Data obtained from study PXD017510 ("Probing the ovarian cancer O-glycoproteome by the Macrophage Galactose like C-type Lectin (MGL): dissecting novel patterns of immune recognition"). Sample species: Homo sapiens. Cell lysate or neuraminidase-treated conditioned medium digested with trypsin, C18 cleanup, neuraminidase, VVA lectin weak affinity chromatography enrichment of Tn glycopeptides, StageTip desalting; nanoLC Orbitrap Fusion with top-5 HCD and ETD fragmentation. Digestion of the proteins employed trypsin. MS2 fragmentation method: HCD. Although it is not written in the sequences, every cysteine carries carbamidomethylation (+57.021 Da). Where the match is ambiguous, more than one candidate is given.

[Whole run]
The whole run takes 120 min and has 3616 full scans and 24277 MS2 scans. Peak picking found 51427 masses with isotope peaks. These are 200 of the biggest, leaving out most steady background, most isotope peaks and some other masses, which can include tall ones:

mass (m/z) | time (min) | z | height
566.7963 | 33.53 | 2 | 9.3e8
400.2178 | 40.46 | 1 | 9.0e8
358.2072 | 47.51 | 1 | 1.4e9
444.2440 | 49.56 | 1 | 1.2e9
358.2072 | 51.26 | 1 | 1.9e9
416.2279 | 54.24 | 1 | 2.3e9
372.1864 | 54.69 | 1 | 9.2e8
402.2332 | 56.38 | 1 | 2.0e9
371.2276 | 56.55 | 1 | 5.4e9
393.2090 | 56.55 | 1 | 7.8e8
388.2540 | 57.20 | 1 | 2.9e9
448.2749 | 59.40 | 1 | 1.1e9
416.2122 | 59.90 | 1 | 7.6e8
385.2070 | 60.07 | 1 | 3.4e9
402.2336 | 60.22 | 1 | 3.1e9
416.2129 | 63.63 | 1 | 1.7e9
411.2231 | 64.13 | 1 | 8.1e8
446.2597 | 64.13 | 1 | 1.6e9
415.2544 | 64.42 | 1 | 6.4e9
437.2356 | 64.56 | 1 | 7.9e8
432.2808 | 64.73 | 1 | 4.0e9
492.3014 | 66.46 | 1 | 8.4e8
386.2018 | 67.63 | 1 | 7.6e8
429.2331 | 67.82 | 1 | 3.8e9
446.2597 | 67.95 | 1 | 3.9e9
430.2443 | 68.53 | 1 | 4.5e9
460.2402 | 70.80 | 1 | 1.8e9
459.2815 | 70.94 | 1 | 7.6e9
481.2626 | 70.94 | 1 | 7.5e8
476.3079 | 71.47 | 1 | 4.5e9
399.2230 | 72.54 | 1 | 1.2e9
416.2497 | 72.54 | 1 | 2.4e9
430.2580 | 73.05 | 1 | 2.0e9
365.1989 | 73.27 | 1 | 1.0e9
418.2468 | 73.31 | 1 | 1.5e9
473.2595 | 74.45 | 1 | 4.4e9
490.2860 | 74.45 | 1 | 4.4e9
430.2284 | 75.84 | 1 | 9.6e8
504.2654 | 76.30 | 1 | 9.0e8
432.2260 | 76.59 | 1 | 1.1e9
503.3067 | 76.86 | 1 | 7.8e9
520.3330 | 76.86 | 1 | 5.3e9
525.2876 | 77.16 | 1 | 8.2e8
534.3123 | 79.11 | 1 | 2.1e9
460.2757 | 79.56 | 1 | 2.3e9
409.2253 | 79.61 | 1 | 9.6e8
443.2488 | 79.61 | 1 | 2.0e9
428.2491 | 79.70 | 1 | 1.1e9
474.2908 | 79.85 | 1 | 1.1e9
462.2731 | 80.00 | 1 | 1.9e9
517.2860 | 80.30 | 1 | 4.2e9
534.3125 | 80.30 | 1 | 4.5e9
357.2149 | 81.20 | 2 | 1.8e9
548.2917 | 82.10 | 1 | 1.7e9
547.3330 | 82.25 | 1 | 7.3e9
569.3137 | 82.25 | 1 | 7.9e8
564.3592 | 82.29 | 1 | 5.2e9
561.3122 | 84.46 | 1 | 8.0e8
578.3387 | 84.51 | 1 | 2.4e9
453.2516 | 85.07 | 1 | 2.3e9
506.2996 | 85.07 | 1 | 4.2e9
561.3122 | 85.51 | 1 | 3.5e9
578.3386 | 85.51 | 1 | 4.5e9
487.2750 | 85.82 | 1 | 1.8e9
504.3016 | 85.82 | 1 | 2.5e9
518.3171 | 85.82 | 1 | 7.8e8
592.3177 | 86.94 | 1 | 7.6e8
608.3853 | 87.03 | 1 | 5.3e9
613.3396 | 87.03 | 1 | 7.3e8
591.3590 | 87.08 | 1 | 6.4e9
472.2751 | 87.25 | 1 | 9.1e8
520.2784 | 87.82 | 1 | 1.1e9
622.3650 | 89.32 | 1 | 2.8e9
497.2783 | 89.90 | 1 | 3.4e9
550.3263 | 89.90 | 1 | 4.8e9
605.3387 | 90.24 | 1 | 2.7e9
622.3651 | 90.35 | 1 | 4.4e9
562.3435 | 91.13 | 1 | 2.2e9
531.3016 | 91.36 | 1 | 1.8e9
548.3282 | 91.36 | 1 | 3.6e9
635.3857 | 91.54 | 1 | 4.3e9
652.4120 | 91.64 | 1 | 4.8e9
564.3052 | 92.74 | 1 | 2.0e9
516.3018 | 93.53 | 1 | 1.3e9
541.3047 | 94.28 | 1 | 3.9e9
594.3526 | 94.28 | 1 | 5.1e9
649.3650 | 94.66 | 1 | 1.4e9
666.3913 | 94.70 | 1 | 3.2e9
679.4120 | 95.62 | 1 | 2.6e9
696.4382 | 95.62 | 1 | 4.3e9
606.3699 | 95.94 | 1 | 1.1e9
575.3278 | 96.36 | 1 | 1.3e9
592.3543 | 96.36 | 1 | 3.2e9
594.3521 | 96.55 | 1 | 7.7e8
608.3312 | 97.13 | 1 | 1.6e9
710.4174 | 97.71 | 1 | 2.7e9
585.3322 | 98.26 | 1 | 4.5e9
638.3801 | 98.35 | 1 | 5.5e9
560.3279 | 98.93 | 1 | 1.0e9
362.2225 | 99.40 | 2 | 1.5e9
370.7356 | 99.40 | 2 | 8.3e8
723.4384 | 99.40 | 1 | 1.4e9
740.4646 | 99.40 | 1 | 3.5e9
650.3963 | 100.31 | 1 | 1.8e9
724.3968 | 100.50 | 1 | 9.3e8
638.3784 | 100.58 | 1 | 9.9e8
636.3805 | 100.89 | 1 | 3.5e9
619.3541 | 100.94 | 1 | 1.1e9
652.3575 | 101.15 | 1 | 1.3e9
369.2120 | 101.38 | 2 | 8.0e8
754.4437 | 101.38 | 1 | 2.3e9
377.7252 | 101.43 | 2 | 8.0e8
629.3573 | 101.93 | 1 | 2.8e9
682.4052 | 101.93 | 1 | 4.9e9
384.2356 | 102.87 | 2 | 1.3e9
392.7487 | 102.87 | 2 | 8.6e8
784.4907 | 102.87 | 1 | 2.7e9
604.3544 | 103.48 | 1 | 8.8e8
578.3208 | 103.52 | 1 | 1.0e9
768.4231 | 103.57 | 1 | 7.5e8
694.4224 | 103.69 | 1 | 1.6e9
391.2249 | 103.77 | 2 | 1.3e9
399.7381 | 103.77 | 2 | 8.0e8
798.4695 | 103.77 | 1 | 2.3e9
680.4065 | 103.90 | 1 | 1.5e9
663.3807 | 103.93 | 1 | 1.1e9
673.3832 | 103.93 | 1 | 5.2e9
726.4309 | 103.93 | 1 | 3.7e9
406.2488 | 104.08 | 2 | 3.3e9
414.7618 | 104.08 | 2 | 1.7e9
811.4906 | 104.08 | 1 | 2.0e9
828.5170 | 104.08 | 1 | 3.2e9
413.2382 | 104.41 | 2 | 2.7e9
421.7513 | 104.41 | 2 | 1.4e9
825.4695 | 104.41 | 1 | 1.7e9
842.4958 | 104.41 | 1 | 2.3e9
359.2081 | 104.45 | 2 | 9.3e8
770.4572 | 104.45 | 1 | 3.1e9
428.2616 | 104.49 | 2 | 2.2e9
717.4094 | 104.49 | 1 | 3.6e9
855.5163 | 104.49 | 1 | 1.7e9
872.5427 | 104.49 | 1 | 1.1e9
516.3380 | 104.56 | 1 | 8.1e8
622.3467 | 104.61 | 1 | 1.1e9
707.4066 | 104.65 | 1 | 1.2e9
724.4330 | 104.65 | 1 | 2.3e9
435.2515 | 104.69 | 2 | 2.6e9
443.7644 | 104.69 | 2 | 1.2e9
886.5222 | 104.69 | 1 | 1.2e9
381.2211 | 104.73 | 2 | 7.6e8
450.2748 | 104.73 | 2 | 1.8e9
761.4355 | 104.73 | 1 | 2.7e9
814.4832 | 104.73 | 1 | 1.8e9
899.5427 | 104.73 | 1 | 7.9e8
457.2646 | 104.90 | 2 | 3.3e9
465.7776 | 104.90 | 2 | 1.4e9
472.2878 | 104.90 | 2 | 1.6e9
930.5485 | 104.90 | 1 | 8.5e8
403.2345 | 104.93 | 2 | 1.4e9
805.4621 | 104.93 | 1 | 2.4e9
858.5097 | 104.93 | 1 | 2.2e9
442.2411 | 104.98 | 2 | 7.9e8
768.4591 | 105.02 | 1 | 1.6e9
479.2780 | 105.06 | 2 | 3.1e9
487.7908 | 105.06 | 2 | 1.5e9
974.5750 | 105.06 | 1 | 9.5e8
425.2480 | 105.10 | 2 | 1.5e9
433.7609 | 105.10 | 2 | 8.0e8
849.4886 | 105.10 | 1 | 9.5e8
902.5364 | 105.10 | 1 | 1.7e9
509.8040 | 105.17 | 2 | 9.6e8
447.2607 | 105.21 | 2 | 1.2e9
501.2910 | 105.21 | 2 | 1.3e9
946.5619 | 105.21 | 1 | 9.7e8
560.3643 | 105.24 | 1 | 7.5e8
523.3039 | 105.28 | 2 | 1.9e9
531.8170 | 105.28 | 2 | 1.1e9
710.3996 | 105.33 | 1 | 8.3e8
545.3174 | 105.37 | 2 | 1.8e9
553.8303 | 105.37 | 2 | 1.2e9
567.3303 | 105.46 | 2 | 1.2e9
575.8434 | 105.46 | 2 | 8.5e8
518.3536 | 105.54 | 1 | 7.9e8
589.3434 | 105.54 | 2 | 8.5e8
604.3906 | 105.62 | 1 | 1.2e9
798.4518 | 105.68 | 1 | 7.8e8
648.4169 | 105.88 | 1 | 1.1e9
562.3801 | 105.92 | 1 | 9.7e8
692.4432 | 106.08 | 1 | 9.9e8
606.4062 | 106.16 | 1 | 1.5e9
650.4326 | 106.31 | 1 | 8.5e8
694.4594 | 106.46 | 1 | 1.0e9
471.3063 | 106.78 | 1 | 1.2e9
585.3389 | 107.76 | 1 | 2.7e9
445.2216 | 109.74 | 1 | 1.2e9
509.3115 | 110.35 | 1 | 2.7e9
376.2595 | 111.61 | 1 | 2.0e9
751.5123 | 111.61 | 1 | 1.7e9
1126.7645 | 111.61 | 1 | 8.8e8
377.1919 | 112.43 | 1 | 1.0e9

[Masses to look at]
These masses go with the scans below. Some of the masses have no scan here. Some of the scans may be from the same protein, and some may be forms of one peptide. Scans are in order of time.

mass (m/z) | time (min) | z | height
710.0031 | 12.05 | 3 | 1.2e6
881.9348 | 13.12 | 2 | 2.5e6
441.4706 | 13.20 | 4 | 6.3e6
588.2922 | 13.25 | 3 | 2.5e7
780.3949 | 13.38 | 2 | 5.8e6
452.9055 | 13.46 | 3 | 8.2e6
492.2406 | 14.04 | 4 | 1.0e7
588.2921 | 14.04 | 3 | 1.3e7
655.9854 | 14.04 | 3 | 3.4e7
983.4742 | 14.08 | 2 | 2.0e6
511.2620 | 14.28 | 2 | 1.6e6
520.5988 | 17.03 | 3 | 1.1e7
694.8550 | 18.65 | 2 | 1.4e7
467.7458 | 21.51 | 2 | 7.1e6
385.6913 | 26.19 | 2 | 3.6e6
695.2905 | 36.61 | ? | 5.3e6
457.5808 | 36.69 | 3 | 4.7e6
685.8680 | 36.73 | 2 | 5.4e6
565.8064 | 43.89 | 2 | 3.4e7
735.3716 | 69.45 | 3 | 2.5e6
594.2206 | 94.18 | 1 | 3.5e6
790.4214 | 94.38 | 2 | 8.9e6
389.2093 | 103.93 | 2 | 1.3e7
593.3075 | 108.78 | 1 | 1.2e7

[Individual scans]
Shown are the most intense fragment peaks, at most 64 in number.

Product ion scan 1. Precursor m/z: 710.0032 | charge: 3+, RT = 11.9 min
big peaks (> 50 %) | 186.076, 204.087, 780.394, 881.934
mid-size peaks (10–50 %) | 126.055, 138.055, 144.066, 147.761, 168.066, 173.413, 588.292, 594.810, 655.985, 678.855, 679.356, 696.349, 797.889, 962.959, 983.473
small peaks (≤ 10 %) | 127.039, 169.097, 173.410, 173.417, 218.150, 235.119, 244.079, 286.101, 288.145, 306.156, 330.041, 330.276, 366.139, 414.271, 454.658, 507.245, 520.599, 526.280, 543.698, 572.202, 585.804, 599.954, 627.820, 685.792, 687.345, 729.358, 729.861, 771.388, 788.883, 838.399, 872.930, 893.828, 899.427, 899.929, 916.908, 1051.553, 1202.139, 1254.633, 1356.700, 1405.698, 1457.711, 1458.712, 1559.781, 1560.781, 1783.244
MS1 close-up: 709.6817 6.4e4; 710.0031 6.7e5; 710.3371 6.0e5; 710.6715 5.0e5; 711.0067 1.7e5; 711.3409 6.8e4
Sequence: no confident match

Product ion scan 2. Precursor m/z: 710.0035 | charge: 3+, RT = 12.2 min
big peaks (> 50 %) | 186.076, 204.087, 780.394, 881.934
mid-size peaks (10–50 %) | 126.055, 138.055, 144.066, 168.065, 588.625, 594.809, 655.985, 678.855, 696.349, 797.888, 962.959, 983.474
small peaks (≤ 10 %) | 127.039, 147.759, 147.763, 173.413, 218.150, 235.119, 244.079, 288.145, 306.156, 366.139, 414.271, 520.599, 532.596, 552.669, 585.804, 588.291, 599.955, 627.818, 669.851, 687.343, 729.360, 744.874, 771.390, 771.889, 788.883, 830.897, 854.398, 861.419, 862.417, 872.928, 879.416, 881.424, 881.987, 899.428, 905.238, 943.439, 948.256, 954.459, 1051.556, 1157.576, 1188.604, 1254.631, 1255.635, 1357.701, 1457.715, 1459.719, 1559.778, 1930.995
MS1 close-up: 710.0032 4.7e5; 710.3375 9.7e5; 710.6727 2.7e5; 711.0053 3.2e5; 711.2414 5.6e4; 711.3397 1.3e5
Sequence: unidentified

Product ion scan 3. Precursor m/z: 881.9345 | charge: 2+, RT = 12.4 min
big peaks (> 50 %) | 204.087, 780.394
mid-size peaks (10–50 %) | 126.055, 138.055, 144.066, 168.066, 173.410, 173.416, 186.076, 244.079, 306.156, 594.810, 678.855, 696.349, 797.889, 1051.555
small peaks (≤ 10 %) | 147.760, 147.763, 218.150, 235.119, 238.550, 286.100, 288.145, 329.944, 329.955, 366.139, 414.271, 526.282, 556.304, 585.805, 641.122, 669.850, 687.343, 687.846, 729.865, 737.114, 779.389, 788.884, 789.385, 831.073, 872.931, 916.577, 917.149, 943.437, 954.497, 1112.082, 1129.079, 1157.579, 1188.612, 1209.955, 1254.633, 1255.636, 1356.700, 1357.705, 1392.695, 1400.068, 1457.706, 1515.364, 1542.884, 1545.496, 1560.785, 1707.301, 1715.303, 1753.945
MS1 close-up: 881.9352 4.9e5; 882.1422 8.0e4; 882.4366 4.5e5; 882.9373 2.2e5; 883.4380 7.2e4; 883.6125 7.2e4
Sequence: no confident match

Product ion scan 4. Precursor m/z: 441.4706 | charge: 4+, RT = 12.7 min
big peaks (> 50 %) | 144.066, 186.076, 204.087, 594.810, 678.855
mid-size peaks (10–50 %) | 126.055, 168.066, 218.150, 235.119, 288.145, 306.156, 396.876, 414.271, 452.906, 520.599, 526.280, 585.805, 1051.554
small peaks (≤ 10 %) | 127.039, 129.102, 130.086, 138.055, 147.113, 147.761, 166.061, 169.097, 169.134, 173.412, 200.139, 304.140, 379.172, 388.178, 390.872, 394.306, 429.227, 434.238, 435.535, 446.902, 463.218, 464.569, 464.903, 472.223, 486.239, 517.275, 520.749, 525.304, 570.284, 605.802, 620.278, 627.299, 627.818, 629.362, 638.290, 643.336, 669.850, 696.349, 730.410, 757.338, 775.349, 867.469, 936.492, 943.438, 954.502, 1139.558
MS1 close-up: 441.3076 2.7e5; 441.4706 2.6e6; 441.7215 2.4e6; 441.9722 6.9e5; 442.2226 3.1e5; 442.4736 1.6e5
Sequence: APHPSHTSQPVAK and O-linked sugar of composition HexNAc2 (+406.159 Da), position not fixed by the fragments 90%
Peak annotations: 678.855 Y0^2 | 204.087 HexNAc oxonium | 186.076 HexNAc-H2O oxonium | 594.810 y11^2 | 144.066 HexNAc fragment oxonium | 585.805 y11-18^2 | 526.280 y10^2 | 452.906 Y0^3 | 235.119 internal PH | 306.156 b3 | 1051.554 y10 | 168.066 HexNAc-2H2O oxonium | 396.876 y11^3 | 520.599 Y1^3 | 414.271 y4 | 288.145 b3-18 | 218.150 y2 | 954.502 y9 | 138.055 HexNAc fragment oxonium | 517.275 y10-18^2 | 730.410 y7 | 147.113 y1 | 472.223 b9^2 | 943.438 b9 | 643.336 y12^2 | 169.097 b2 | 867.469 y8 | 129.102 y1-18 | 638.290 internal PSHTSQ | 429.227 y12^3 | 605.802 b12^2 | 570.284 b11^2 | 629.362 y6 | 434.238 y8^2 | 130.086 y1-17 | 463.218 b9-18^2 | 520.749 b10^2 | 1139.558 b11 | 936.492 y9-18 | 525.304 y5-17 | 200.139 y2-18 | 627.299 b6

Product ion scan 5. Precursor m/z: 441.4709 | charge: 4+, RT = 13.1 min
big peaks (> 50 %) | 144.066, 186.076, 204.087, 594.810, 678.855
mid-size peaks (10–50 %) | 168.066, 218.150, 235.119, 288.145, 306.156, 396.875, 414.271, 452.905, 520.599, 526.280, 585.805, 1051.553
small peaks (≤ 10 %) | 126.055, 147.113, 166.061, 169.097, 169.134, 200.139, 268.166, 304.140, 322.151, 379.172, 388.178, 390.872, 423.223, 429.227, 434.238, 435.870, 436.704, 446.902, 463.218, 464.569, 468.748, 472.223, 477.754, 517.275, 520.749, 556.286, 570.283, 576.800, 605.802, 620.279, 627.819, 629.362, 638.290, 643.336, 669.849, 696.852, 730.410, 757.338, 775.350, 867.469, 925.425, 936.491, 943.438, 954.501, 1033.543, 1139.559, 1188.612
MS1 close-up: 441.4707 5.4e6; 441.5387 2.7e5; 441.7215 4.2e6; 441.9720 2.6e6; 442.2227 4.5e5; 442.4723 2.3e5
Sequence: APHPS[HexNAc]HT[HexNAc]SQPVAK 35%
Peak annotations: 306.156 b3 | 414.271 y4 | 218.150 y2 | 288.145 b3-18 | 147.113 y1 | 169.097 b2 | 629.362 y6 | 200.139 y2-18

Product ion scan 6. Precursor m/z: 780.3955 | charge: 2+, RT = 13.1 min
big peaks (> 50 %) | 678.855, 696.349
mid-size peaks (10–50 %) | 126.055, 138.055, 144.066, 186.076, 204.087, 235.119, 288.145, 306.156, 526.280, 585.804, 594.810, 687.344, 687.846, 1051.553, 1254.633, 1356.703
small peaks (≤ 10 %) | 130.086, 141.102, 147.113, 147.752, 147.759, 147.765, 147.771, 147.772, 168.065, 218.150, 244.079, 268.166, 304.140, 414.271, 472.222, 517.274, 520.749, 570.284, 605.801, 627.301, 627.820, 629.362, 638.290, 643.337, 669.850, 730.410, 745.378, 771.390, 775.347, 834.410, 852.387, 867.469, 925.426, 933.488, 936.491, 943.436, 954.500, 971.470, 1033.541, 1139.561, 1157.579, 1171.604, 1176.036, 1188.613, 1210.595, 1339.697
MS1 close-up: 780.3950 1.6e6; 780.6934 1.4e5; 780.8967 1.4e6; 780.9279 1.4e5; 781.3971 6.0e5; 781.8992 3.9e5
Sequence: none found

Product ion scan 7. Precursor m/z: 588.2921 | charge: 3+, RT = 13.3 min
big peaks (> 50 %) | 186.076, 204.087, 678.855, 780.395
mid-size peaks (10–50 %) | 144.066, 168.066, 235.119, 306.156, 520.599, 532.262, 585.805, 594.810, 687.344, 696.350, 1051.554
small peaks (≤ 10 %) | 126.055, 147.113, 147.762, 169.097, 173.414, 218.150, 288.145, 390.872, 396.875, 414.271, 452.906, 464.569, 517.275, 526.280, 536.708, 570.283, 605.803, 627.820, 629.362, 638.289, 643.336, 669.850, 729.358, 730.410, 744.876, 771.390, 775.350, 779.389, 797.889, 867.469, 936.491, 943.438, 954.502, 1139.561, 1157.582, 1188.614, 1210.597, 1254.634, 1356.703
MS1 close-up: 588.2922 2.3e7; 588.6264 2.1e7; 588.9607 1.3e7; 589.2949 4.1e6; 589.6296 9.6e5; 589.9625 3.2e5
Sequence: not identified

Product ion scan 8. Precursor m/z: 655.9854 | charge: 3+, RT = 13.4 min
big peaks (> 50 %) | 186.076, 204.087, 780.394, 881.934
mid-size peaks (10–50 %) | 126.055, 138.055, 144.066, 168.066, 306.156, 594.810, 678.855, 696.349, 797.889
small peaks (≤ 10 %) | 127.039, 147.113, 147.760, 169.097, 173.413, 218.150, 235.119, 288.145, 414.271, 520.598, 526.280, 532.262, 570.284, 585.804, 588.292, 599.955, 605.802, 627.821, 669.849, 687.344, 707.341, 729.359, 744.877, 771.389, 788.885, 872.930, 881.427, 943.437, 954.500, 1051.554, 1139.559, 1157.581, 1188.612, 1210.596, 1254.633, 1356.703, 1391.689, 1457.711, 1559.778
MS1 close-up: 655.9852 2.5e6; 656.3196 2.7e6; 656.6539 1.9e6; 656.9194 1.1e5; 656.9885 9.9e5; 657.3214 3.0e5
Sequence: APHPSHTSQPVAK + O-linked sugar of composition HexNAc3 (+609.238 Da) (site open) 90%
Peak annotations: 780.394 Y1^2 | 186.076 HexNAc-H2O oxonium | 204.087 HexNAc oxonium | 678.855 Y0^2 | 144.066 HexNAc fragment oxonium | 138.055 HexNAc fragment oxonium | 594.810 y11^2 | 168.066 HexNAc-2H2O oxonium | 306.156 b3 | 235.119 internal PH | 585.804 y11-18^2 | 1051.554 y10 | 288.145 b3-18 | 414.271 y4 | 1356.703 Y0 | 526.280 y10^2 | 520.598 Y1^3 | 218.150 y2 | 954.500 y9 | 1559.778 Y1 | 1188.612 y11 | 943.437 b9 | 147.113 y1 | 570.284 b11^2 | 605.802 b12^2 | 1139.559 b11 | 169.097 b2 | 1210.596 b12

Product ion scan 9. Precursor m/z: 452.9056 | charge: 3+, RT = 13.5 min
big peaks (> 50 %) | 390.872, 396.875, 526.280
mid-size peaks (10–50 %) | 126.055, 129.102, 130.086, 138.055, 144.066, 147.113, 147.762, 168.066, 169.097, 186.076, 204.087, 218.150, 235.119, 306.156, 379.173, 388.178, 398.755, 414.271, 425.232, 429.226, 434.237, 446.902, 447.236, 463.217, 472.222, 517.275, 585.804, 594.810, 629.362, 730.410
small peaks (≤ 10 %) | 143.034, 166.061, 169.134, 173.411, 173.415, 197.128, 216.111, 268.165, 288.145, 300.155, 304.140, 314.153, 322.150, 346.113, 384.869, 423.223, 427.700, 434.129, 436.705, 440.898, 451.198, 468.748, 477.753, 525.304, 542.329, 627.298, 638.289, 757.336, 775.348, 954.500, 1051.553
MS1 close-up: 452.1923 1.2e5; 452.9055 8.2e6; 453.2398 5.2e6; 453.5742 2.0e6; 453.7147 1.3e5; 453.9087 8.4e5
Sequence: APHPSHTSQPVAK 99%
Peak annotations: 396.875 y11^3 | 526.280 y10^2 | 235.119 internal PH | 414.271 y4 | 517.275 y10-18^2 | 585.804 y11-18^2 | 594.810 y11^2 | 218.150 y2 | 429.226 y12^3 | 306.156 b3 | 629.362 y6 | 129.102 y1-18 | 447.236 precursor-18^3 isotope | 147.113 y1 | 169.097 b2 | 446.902 precursor-18^3 | 730.410 y7 | 130.086 y1-17 | 425.232 y8-18^2 | 434.237 y8^2 | 472.222 b9^2 | 463.217 b9-18^2 | 288.145 b3-18 | 477.753 y9^2 | 314.153 b6^2 | 268.165 internal PVA | 197.128 internal PV | 304.140 internal HPS-18 | 169.134 internal PV-28 | 525.304 y5-17 | 627.298 b6 | 542.329 y5 | 638.289 internal PSHTSQ | 954.500 y9 | 1051.553 y10 | 468.748 y9-18^2 | 322.150 internal HPS

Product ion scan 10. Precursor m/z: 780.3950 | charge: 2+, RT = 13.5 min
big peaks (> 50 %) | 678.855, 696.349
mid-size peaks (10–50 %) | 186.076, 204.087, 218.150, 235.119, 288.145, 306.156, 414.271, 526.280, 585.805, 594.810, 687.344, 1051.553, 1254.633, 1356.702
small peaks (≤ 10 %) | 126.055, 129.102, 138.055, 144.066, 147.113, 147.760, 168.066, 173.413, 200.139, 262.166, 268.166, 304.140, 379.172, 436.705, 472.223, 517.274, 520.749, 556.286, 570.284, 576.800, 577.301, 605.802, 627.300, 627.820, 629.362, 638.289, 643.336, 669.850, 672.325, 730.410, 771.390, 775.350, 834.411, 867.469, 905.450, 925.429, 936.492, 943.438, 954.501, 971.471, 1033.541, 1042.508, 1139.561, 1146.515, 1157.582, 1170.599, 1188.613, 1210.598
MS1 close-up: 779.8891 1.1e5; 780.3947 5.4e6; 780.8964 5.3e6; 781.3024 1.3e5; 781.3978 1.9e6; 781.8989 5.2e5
Sequence: not identified

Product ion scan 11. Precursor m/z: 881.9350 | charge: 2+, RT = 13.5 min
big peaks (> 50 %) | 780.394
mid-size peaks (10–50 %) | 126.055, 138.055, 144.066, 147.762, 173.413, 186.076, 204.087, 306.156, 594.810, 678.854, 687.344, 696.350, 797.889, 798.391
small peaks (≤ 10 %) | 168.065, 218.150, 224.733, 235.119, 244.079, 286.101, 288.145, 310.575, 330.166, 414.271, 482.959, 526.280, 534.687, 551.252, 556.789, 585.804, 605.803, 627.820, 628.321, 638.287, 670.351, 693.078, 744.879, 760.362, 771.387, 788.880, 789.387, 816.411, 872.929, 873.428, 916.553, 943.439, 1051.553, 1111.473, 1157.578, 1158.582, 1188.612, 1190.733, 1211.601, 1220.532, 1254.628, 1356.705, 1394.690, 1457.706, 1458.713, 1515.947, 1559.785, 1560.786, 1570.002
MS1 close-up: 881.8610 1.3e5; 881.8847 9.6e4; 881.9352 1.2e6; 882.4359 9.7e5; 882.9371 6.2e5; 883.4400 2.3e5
Sequence: APHPSHTSQPVAK, carrying O-linked sugar of composition HexNAc2 (+406.159 Da) at an undetermined site 90%
Peak annotations: 780.394 Y1^2 | 204.087 HexNAc oxonium | 678.854 Y0^2 | 186.076 HexNAc-H2O oxonium | 594.810 y11^2 | 144.066 HexNAc fragment oxonium | 138.055 HexNAc fragment oxonium | 306.156 b3 | 168.065 HexNAc-2H2O oxonium | 585.804 y11-18^2 | 1051.553 y10 | 1356.705 Y0 | 526.280 y10^2 | 235.119 internal PH | 288.145 b3-18 | 414.271 y4 | 1188.612 y11 | 1559.785 Y1 | 218.150 y2 | 605.803 b12^2 | 943.439 b9 | 638.287 internal PSHTSQ

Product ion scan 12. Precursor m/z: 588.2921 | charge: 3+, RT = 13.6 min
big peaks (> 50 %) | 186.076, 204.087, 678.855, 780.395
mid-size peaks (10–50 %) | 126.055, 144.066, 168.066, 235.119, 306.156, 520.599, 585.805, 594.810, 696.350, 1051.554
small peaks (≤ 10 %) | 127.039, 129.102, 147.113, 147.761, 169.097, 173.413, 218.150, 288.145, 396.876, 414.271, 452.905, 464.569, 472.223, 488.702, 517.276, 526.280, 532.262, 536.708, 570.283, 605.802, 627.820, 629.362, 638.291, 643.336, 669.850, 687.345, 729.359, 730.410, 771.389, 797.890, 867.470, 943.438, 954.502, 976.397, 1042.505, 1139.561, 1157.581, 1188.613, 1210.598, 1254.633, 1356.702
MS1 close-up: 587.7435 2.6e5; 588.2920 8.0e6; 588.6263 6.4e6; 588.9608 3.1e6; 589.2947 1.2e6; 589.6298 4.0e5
Sequence: unknown

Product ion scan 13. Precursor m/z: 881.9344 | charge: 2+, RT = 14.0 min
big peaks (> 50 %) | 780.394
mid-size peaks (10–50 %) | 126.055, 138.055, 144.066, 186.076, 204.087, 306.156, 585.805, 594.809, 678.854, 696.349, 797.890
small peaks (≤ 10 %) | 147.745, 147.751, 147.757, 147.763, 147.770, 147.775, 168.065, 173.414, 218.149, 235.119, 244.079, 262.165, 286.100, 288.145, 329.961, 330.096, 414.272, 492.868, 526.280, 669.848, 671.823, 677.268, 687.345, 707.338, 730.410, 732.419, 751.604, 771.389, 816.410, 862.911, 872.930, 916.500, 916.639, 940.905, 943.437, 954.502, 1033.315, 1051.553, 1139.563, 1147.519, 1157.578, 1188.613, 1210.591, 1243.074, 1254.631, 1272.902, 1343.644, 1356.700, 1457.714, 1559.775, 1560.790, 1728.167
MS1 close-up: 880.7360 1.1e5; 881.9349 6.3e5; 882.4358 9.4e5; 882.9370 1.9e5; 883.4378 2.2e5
Sequence: unassigned

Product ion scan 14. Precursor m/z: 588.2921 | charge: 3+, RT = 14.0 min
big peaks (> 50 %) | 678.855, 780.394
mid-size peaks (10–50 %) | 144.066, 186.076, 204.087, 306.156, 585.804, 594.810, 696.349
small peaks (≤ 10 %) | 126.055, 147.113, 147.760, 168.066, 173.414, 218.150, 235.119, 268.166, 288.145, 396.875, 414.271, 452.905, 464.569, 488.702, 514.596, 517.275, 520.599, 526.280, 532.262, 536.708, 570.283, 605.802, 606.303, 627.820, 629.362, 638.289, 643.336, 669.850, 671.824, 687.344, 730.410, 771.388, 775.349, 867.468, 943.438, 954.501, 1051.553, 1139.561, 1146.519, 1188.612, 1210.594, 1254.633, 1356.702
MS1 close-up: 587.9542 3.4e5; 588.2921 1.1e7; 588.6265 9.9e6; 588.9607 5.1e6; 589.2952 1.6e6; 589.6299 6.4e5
Sequence: not identified

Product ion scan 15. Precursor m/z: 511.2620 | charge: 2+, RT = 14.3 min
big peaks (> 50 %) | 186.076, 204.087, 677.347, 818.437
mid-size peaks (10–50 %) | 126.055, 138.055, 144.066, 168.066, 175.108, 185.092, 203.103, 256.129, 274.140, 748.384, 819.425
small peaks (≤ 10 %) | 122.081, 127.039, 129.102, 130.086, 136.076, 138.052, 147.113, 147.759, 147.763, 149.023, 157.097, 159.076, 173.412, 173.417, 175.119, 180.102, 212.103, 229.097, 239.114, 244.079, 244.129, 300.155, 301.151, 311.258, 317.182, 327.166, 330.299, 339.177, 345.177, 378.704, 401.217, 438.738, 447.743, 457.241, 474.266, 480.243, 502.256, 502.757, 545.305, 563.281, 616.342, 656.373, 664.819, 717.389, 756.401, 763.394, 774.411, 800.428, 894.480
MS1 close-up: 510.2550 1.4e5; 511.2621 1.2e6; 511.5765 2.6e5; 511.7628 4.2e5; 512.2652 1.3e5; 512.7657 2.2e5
Sequence: TTAAPT[HexNAc]TR 45%; or TTAAPTT[HexNAc]R 45%
Peak annotations (top candidate): 677.347 y4 | 819.425 y6 | 256.129 b3-18 | 203.103 b2 | 175.108 a2 | 748.384 y5 | 274.140 b3 | 185.092 b2-18 | 345.177 b4 | 502.757 precursor-18^2 isotope | 502.256 precursor-18^2 | 339.177 y4^2 | 327.166 b4-18 | 175.119 y1 | 317.182 a4 | 244.129 internal TAA

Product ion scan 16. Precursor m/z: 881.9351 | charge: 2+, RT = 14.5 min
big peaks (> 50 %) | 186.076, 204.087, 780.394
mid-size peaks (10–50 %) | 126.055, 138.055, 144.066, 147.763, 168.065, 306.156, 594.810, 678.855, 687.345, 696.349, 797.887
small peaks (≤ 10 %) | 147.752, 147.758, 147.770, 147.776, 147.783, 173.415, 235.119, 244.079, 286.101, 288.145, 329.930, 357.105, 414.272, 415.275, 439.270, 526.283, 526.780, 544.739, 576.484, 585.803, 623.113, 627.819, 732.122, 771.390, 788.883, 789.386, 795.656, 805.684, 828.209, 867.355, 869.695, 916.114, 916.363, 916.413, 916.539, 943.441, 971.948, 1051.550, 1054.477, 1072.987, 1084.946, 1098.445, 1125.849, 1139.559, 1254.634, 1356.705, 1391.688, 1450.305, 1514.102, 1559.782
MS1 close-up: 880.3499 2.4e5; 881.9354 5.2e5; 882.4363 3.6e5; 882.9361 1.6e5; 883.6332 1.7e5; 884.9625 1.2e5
Sequence: no reliable match

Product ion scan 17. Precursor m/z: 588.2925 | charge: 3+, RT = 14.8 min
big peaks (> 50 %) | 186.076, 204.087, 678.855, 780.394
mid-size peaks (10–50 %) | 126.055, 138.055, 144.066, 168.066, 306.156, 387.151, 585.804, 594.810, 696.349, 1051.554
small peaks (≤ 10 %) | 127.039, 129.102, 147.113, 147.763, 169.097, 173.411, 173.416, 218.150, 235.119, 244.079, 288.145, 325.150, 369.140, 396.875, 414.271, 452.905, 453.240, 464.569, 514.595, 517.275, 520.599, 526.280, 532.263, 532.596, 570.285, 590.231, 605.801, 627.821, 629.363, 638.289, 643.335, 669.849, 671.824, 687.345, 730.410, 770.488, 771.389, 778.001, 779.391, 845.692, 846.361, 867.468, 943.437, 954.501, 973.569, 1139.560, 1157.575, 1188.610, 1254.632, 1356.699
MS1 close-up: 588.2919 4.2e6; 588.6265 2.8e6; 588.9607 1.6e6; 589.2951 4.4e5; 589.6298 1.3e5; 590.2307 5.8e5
Sequence: APHPSHTSQPVAK and O-linked sugar of composition HexNAc2 (+406.159 Da), position not fixed by the fragments 90%
Peak annotations: 780.394 Y1^2 | 678.855 Y0^2 | 186.076 HexNAc-H2O oxonium | 204.087 HexNAc oxonium | 144.066 HexNAc fragment oxonium | 594.810 y11^2 | 138.055 HexNAc fragment oxonium | 168.066 HexNAc-2H2O oxonium | 585.804 y11-18^2 | 306.156 b3 | 1051.554 y10 | 520.599 Y1^3 | 235.119 internal PH | 526.280 y10^2 | 414.271 y4 | 288.145 b3-18 | 218.150 y2 | 954.501 y9 | 1356.699 Y0 | 943.437 b9 | 517.275 y10-18^2 | 643.335 y12^2 | 396.875 y11^3 | 570.285 b11^2 | 453.240 Y0^3 isotope | 1188.610 y11 | 730.410 y7 | 1139.560 b11 | 605.801 b12^2 | 169.097 b2 | 147.113 y1 | 638.289 internal PSHTSQ | 629.363 y6 | 452.905 Y0^3 | 867.468 y8 | 129.102 y1-18

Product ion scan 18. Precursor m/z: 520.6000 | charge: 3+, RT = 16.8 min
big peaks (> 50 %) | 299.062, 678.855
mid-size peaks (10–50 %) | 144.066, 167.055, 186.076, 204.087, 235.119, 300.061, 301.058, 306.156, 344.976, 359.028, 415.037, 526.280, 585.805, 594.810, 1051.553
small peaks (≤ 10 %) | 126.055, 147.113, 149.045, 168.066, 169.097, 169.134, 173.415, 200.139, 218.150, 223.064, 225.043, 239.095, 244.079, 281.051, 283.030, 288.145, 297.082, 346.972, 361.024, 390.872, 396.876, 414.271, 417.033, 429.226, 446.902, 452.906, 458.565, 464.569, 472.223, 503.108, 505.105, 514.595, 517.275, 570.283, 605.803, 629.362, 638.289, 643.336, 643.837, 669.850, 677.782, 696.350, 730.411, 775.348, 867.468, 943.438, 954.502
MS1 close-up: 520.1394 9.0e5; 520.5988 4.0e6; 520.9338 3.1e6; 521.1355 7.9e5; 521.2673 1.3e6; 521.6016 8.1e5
Sequence: not identified

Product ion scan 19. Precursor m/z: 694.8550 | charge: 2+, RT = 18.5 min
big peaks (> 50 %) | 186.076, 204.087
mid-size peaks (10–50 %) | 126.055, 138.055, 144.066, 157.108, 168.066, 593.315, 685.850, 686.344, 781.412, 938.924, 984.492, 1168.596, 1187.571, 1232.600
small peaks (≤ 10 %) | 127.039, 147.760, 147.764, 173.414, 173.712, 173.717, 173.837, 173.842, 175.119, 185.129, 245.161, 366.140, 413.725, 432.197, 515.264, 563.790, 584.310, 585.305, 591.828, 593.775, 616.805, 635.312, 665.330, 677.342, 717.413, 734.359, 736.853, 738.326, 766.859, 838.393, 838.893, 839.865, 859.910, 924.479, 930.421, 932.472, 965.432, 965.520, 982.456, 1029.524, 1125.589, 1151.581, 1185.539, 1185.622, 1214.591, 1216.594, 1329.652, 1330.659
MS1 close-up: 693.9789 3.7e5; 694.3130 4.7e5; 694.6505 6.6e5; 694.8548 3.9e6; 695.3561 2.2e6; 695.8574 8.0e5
Sequence: unidentified

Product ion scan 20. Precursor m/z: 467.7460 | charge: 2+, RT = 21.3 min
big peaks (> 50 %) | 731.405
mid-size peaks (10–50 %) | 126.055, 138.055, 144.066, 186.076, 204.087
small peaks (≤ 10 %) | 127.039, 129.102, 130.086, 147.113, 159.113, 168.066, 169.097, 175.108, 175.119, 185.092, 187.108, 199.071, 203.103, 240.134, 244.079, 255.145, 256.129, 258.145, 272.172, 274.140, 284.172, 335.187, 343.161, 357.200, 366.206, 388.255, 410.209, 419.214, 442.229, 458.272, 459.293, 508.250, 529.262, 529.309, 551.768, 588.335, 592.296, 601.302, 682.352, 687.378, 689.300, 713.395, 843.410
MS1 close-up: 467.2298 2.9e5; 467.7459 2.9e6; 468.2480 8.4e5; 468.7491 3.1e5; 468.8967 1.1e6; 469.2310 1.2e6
Sequence: TTASVPR plus O-linked sugar of composition HexNAc1 (+203.079 Da), site not determined 90%
Peak annotations: 731.405 Y0 | 186.076 HexNAc-H2O oxonium | 204.087 HexNAc oxonium | 144.066 HexNAc fragment oxonium | 138.055 HexNAc fragment oxonium | 529.309 y5 | 168.066 HexNAc-2H2O oxonium | 274.140 b3 | 255.145 y2-17 | 203.103 b2 | 458.272 y4 | 272.172 y2 | 175.108 a2 | 366.206 Y0^2 | 240.134 internal ASV-18 | 185.092 b2-18 | 256.129 b3-18 | 343.161 b4-18 | 258.145 internal ASV | 175.119 y1 | 442.229 b5-18 | 159.113 internal SV-28 | 187.108 internal SV | 169.097 internal SV-18

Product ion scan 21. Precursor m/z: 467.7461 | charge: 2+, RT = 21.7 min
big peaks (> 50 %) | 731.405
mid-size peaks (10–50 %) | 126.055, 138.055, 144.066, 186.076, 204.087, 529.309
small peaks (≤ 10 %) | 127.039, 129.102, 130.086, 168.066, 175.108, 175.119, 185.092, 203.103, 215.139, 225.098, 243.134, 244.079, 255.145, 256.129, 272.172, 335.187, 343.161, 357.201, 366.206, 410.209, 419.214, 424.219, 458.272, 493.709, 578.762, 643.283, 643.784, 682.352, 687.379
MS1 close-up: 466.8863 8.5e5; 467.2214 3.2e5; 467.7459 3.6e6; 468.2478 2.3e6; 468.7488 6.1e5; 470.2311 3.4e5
Sequence: TTASVPR with O-linked sugar of composition HexNAc1 (+203.079 Da); the site is not settled 90%
Peak annotations: 731.405 Y0 | 186.076 HexNAc-H2O oxonium | 204.087 HexNAc oxonium | 144.066 HexNAc fragment oxonium | 138.055 HexNAc fragment oxonium | 529.309 y5 | 168.066 HexNAc-2H2O oxonium | 458.272 y4 | 203.103 b2 | 255.145 y2-17 | 272.172 y2 | 175.108 a2 | 366.206 Y0^2 | 175.119 y1 | 256.129 b3-18 | 343.161 b4-18 | 185.092 b2-18

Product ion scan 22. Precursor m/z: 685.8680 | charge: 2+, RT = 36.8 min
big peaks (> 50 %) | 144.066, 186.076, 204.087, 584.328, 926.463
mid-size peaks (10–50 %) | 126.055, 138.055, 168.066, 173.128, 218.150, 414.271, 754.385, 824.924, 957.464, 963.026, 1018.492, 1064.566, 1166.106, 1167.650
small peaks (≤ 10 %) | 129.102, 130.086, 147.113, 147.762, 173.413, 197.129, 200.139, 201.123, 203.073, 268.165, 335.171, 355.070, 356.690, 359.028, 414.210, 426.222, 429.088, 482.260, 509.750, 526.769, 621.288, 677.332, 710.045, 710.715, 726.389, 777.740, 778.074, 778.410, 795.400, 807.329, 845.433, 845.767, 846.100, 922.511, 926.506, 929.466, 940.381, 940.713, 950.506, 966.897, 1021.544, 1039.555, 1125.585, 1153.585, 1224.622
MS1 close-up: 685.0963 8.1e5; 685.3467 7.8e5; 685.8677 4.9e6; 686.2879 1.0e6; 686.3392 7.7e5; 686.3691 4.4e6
Sequence: GRAES[Glycan:O-HexNAc1]PGVPVAK 90%
Peak annotations: 204.087 HexNAc oxonium | 186.076 HexNAc-H2O oxonium | 584.328 Y0^2 | 144.066 HexNAc fragment oxonium | 1167.650 Y0 | 414.271 y4 | 168.066 HexNAc-2H2O oxonium | 138.055 HexNAc fragment oxonium | 218.150 y2 | 754.385 b8 | 1021.544 b11 | 950.506 b10 | 147.113 y1 | 201.123 y2-17 | 129.102 y1-18 | 268.165 internal PVA | 426.222 b9^2 | 726.389 a8 | 200.139 y2-18 | 414.210 b4 | 922.511 a10 | 130.086 y1-17 | 197.129 internal VP

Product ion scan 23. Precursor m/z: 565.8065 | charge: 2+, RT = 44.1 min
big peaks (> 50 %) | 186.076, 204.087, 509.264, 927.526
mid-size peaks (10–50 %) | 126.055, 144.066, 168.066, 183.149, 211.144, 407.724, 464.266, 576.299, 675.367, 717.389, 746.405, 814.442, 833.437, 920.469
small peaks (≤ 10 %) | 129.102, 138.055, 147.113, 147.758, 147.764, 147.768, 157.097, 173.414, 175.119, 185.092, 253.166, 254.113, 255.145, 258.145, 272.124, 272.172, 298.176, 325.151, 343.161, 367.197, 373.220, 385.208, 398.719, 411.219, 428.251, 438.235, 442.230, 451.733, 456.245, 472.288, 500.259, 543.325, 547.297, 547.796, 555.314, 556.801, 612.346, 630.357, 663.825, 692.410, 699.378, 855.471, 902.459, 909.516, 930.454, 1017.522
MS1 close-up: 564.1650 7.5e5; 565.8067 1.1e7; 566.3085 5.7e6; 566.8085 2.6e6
Sequence: LPSSAVTPR plus O-linked sugar of composition HexNAc1 (+203.079 Da), site not determined 90%
Peak annotations: 927.526 Y0 | 204.087 HexNAc oxonium | 186.076 HexNAc-H2O oxonium | 814.442 y8 | 144.066 HexNAc fragment oxonium | 407.724 y8^2 | 464.266 Y0^2 | 183.149 a2 | 211.144 b2 | 168.066 HexNAc-2H2O oxonium | 717.389 y7 | 185.092 internal PS | 272.172 y2 | 138.055 HexNAc fragment oxonium | 298.176 b3 | 630.357 y6 | 699.378 y7-18 | 157.097 internal PS-28 | 456.245 b5 | 343.161 internal PSSA | 254.113 internal PSS-18 | 612.346 y6-18 | 438.235 b5-18 | 175.119 y1 | 555.314 b6 | 472.288 y4 | 428.251 a5 | 258.145 internal SAV | 367.197 b4-18 | 373.220 y3 | 398.719 y8-18^2 | 255.145 y2-17 | 272.124 internal PSS | 385.208 b4 | 442.230 internal PSSAV | 543.325 y5

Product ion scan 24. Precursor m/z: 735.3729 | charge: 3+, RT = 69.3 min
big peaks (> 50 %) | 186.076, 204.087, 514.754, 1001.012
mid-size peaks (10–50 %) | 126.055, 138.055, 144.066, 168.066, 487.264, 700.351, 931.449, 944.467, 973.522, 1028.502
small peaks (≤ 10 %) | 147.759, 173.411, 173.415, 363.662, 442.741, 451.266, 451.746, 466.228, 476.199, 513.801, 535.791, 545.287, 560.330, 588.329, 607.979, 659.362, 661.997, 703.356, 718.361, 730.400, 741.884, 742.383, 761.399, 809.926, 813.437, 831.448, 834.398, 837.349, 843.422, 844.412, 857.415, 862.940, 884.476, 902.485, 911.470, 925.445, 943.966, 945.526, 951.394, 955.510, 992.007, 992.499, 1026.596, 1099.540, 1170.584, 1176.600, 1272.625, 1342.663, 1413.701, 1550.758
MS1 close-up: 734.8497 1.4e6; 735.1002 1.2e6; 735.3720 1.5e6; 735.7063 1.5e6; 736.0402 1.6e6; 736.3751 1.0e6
Sequence: LSLHHAATAAPPMGTPLCR + O-linked sugar of composition HexNAc1 (+203.079 Da) (site open) 90%
Peak annotations: 1001.012 Y0^2 | 514.754 y9^2 | 204.087 HexNAc oxonium | 186.076 HexNAc-H2O oxonium | 973.522 b10 | 1028.502 y9 | 138.055 HexNAc fragment oxonium | 144.066 HexNAc fragment oxonium | 931.449 y8 | 168.066 HexNAc-2H2O oxonium | 487.264 b10^2 | 944.467 y18^2 | 659.362 b6 | 466.228 y8^2 | 703.356 y6 | 730.400 b7 | 545.287 y4 | 1413.701 y14 | 1099.540 y10 | 1342.663 y13 | 902.485 b9 | 834.398 y7 | 442.741 b9-18^2 | 560.330 a5 | 884.476 b9-18 | 451.266 b4 | 844.412 y16^2 | 955.510 b10-18 | 451.746 b9^2 | 535.791 b11^2 | 1170.584 y11 | 588.329 b5 | 831.448 b8 | 813.437 b8-18 | 1550.758 y15 | 945.526 a10

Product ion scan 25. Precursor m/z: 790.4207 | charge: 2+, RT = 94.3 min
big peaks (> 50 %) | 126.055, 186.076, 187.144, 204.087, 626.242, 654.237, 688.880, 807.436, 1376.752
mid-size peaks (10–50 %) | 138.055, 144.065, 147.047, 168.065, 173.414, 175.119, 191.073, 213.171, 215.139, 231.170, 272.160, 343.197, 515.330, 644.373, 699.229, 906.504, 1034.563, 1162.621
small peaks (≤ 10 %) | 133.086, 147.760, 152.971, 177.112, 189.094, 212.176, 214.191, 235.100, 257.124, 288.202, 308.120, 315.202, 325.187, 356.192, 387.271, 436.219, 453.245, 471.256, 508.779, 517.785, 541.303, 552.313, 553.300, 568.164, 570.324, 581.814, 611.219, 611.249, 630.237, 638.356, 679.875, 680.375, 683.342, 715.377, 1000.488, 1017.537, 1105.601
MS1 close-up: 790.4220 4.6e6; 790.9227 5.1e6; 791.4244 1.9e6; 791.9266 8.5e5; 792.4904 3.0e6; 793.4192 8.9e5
Sequence: T[Glycan:O-HexNAc1]IGAQVYEQVLR 90%
Peak annotations: 204.087 HexNAc oxonium | 1376.752 Y0 | 186.076 HexNAc-H2O oxonium | 688.880 Y0^2 | 187.144 a2 | 807.436 y6 | 1162.621 y10 | 144.065 HexNAc fragment oxonium | 138.055 HexNAc fragment oxonium | 906.504 y7 | 215.139 b2 | 1034.563 y8 | 168.065 HexNAc-2H2O oxonium | 644.373 y5 | 272.160 b3 | 515.330 y4 | 343.197 b4 | 175.119 y1 | 552.313 b6-18 | 257.124 internal GAQ | 288.202 y2 | 570.324 b6 | 453.245 b5-18 | 581.814 y10^2 | 471.256 b5 | 387.271 y3 | 508.779 y8-18^2 | 1105.601 y9 | 356.192 internal GAQV | 315.202 a4 | 1017.537 y8-17 | 325.187 b4-18 | 638.356 y11^2 | 553.300 y9^2 | 715.377 b7-18 | 517.785 y8^2

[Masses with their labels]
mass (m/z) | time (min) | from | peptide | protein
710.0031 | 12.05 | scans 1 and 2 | not assigned | -
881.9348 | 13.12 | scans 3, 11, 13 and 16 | APHPSHTSQPVAK with O-linked sugar of composition HexNAc2 (+406.159 Da); the site is not settled | AGRN
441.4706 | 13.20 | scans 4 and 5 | APHPSHTSQPVAK with O-linked sugar of composition HexNAc2 (+406.159 Da); the site is not settled | AGRN
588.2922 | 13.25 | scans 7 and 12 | not assigned | -
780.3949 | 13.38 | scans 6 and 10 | not assigned | -
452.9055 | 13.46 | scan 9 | APHPSHTSQPVAK | AGRN
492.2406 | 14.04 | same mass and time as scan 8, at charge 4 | APHPSHTSQPVAK with O-linked sugar of composition HexNAc3 (+609.238 Da) (unlocalised) | AGRN
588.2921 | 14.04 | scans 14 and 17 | APHPSHTSQPVAK plus O-linked sugar of composition HexNAc2 (+406.159 Da), site not determined | AGRN
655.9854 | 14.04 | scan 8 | APHPSHTSQPVAK with O-linked sugar of composition HexNAc3 (+609.238 Da); the site is not settled | AGRN
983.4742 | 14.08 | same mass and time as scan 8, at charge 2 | APHPSHTSQPVAK and O-linked sugar of composition HexNAc3 (+609.238 Da), position not fixed by the fragments | AGRN
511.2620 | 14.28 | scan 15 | TTAAPT[HexNAc]TR (site uncertain) | AGRN
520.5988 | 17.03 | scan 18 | not assigned | -
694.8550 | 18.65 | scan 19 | not assigned | -
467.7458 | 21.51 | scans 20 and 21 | TTASVPR + O-linked sugar of composition HexNAc1 (+203.079 Da) (site open) | AGRN
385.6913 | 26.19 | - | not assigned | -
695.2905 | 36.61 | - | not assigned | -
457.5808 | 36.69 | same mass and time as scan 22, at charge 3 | GRAES[Glycan:O-HexNAc1]PGVPVAK | XYLT2
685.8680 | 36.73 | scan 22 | GRAES[Glycan:O-HexNAc1]PGVPVAK | XYLT2
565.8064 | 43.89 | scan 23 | LPSSAVTPR and O-linked sugar of composition HexNAc1 (+203.079 Da), position not fixed by the fragments | AGRN
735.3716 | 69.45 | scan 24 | LSLHHAATAAPPMGTPLCR plus O-linked sugar of composition HexNAc1 (+203.079 Da), site not determined | XYLT2
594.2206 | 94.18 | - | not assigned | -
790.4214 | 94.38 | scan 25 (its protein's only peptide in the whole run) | T[Glycan:O-HexNAc1]IGAQVYEQVLR | B4GALT5 (rests on one peptide)
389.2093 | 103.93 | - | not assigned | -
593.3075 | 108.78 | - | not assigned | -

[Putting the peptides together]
- Scans 4, 8, 9, 11, 15, 17, 20, 21 and 23: 4 peptides of Agrin (AGRN, O00468). These scans cover residues 1026-1032 and 1279-1308 of its 2068 residues. Scan 5 may belong here too.
- Scans 22 and 24: 2 peptides of Xylosyltransferase 2 (XYLT2, Q9H1B5). These scans cover residues 83-94 and 564-582 of its 865 residues.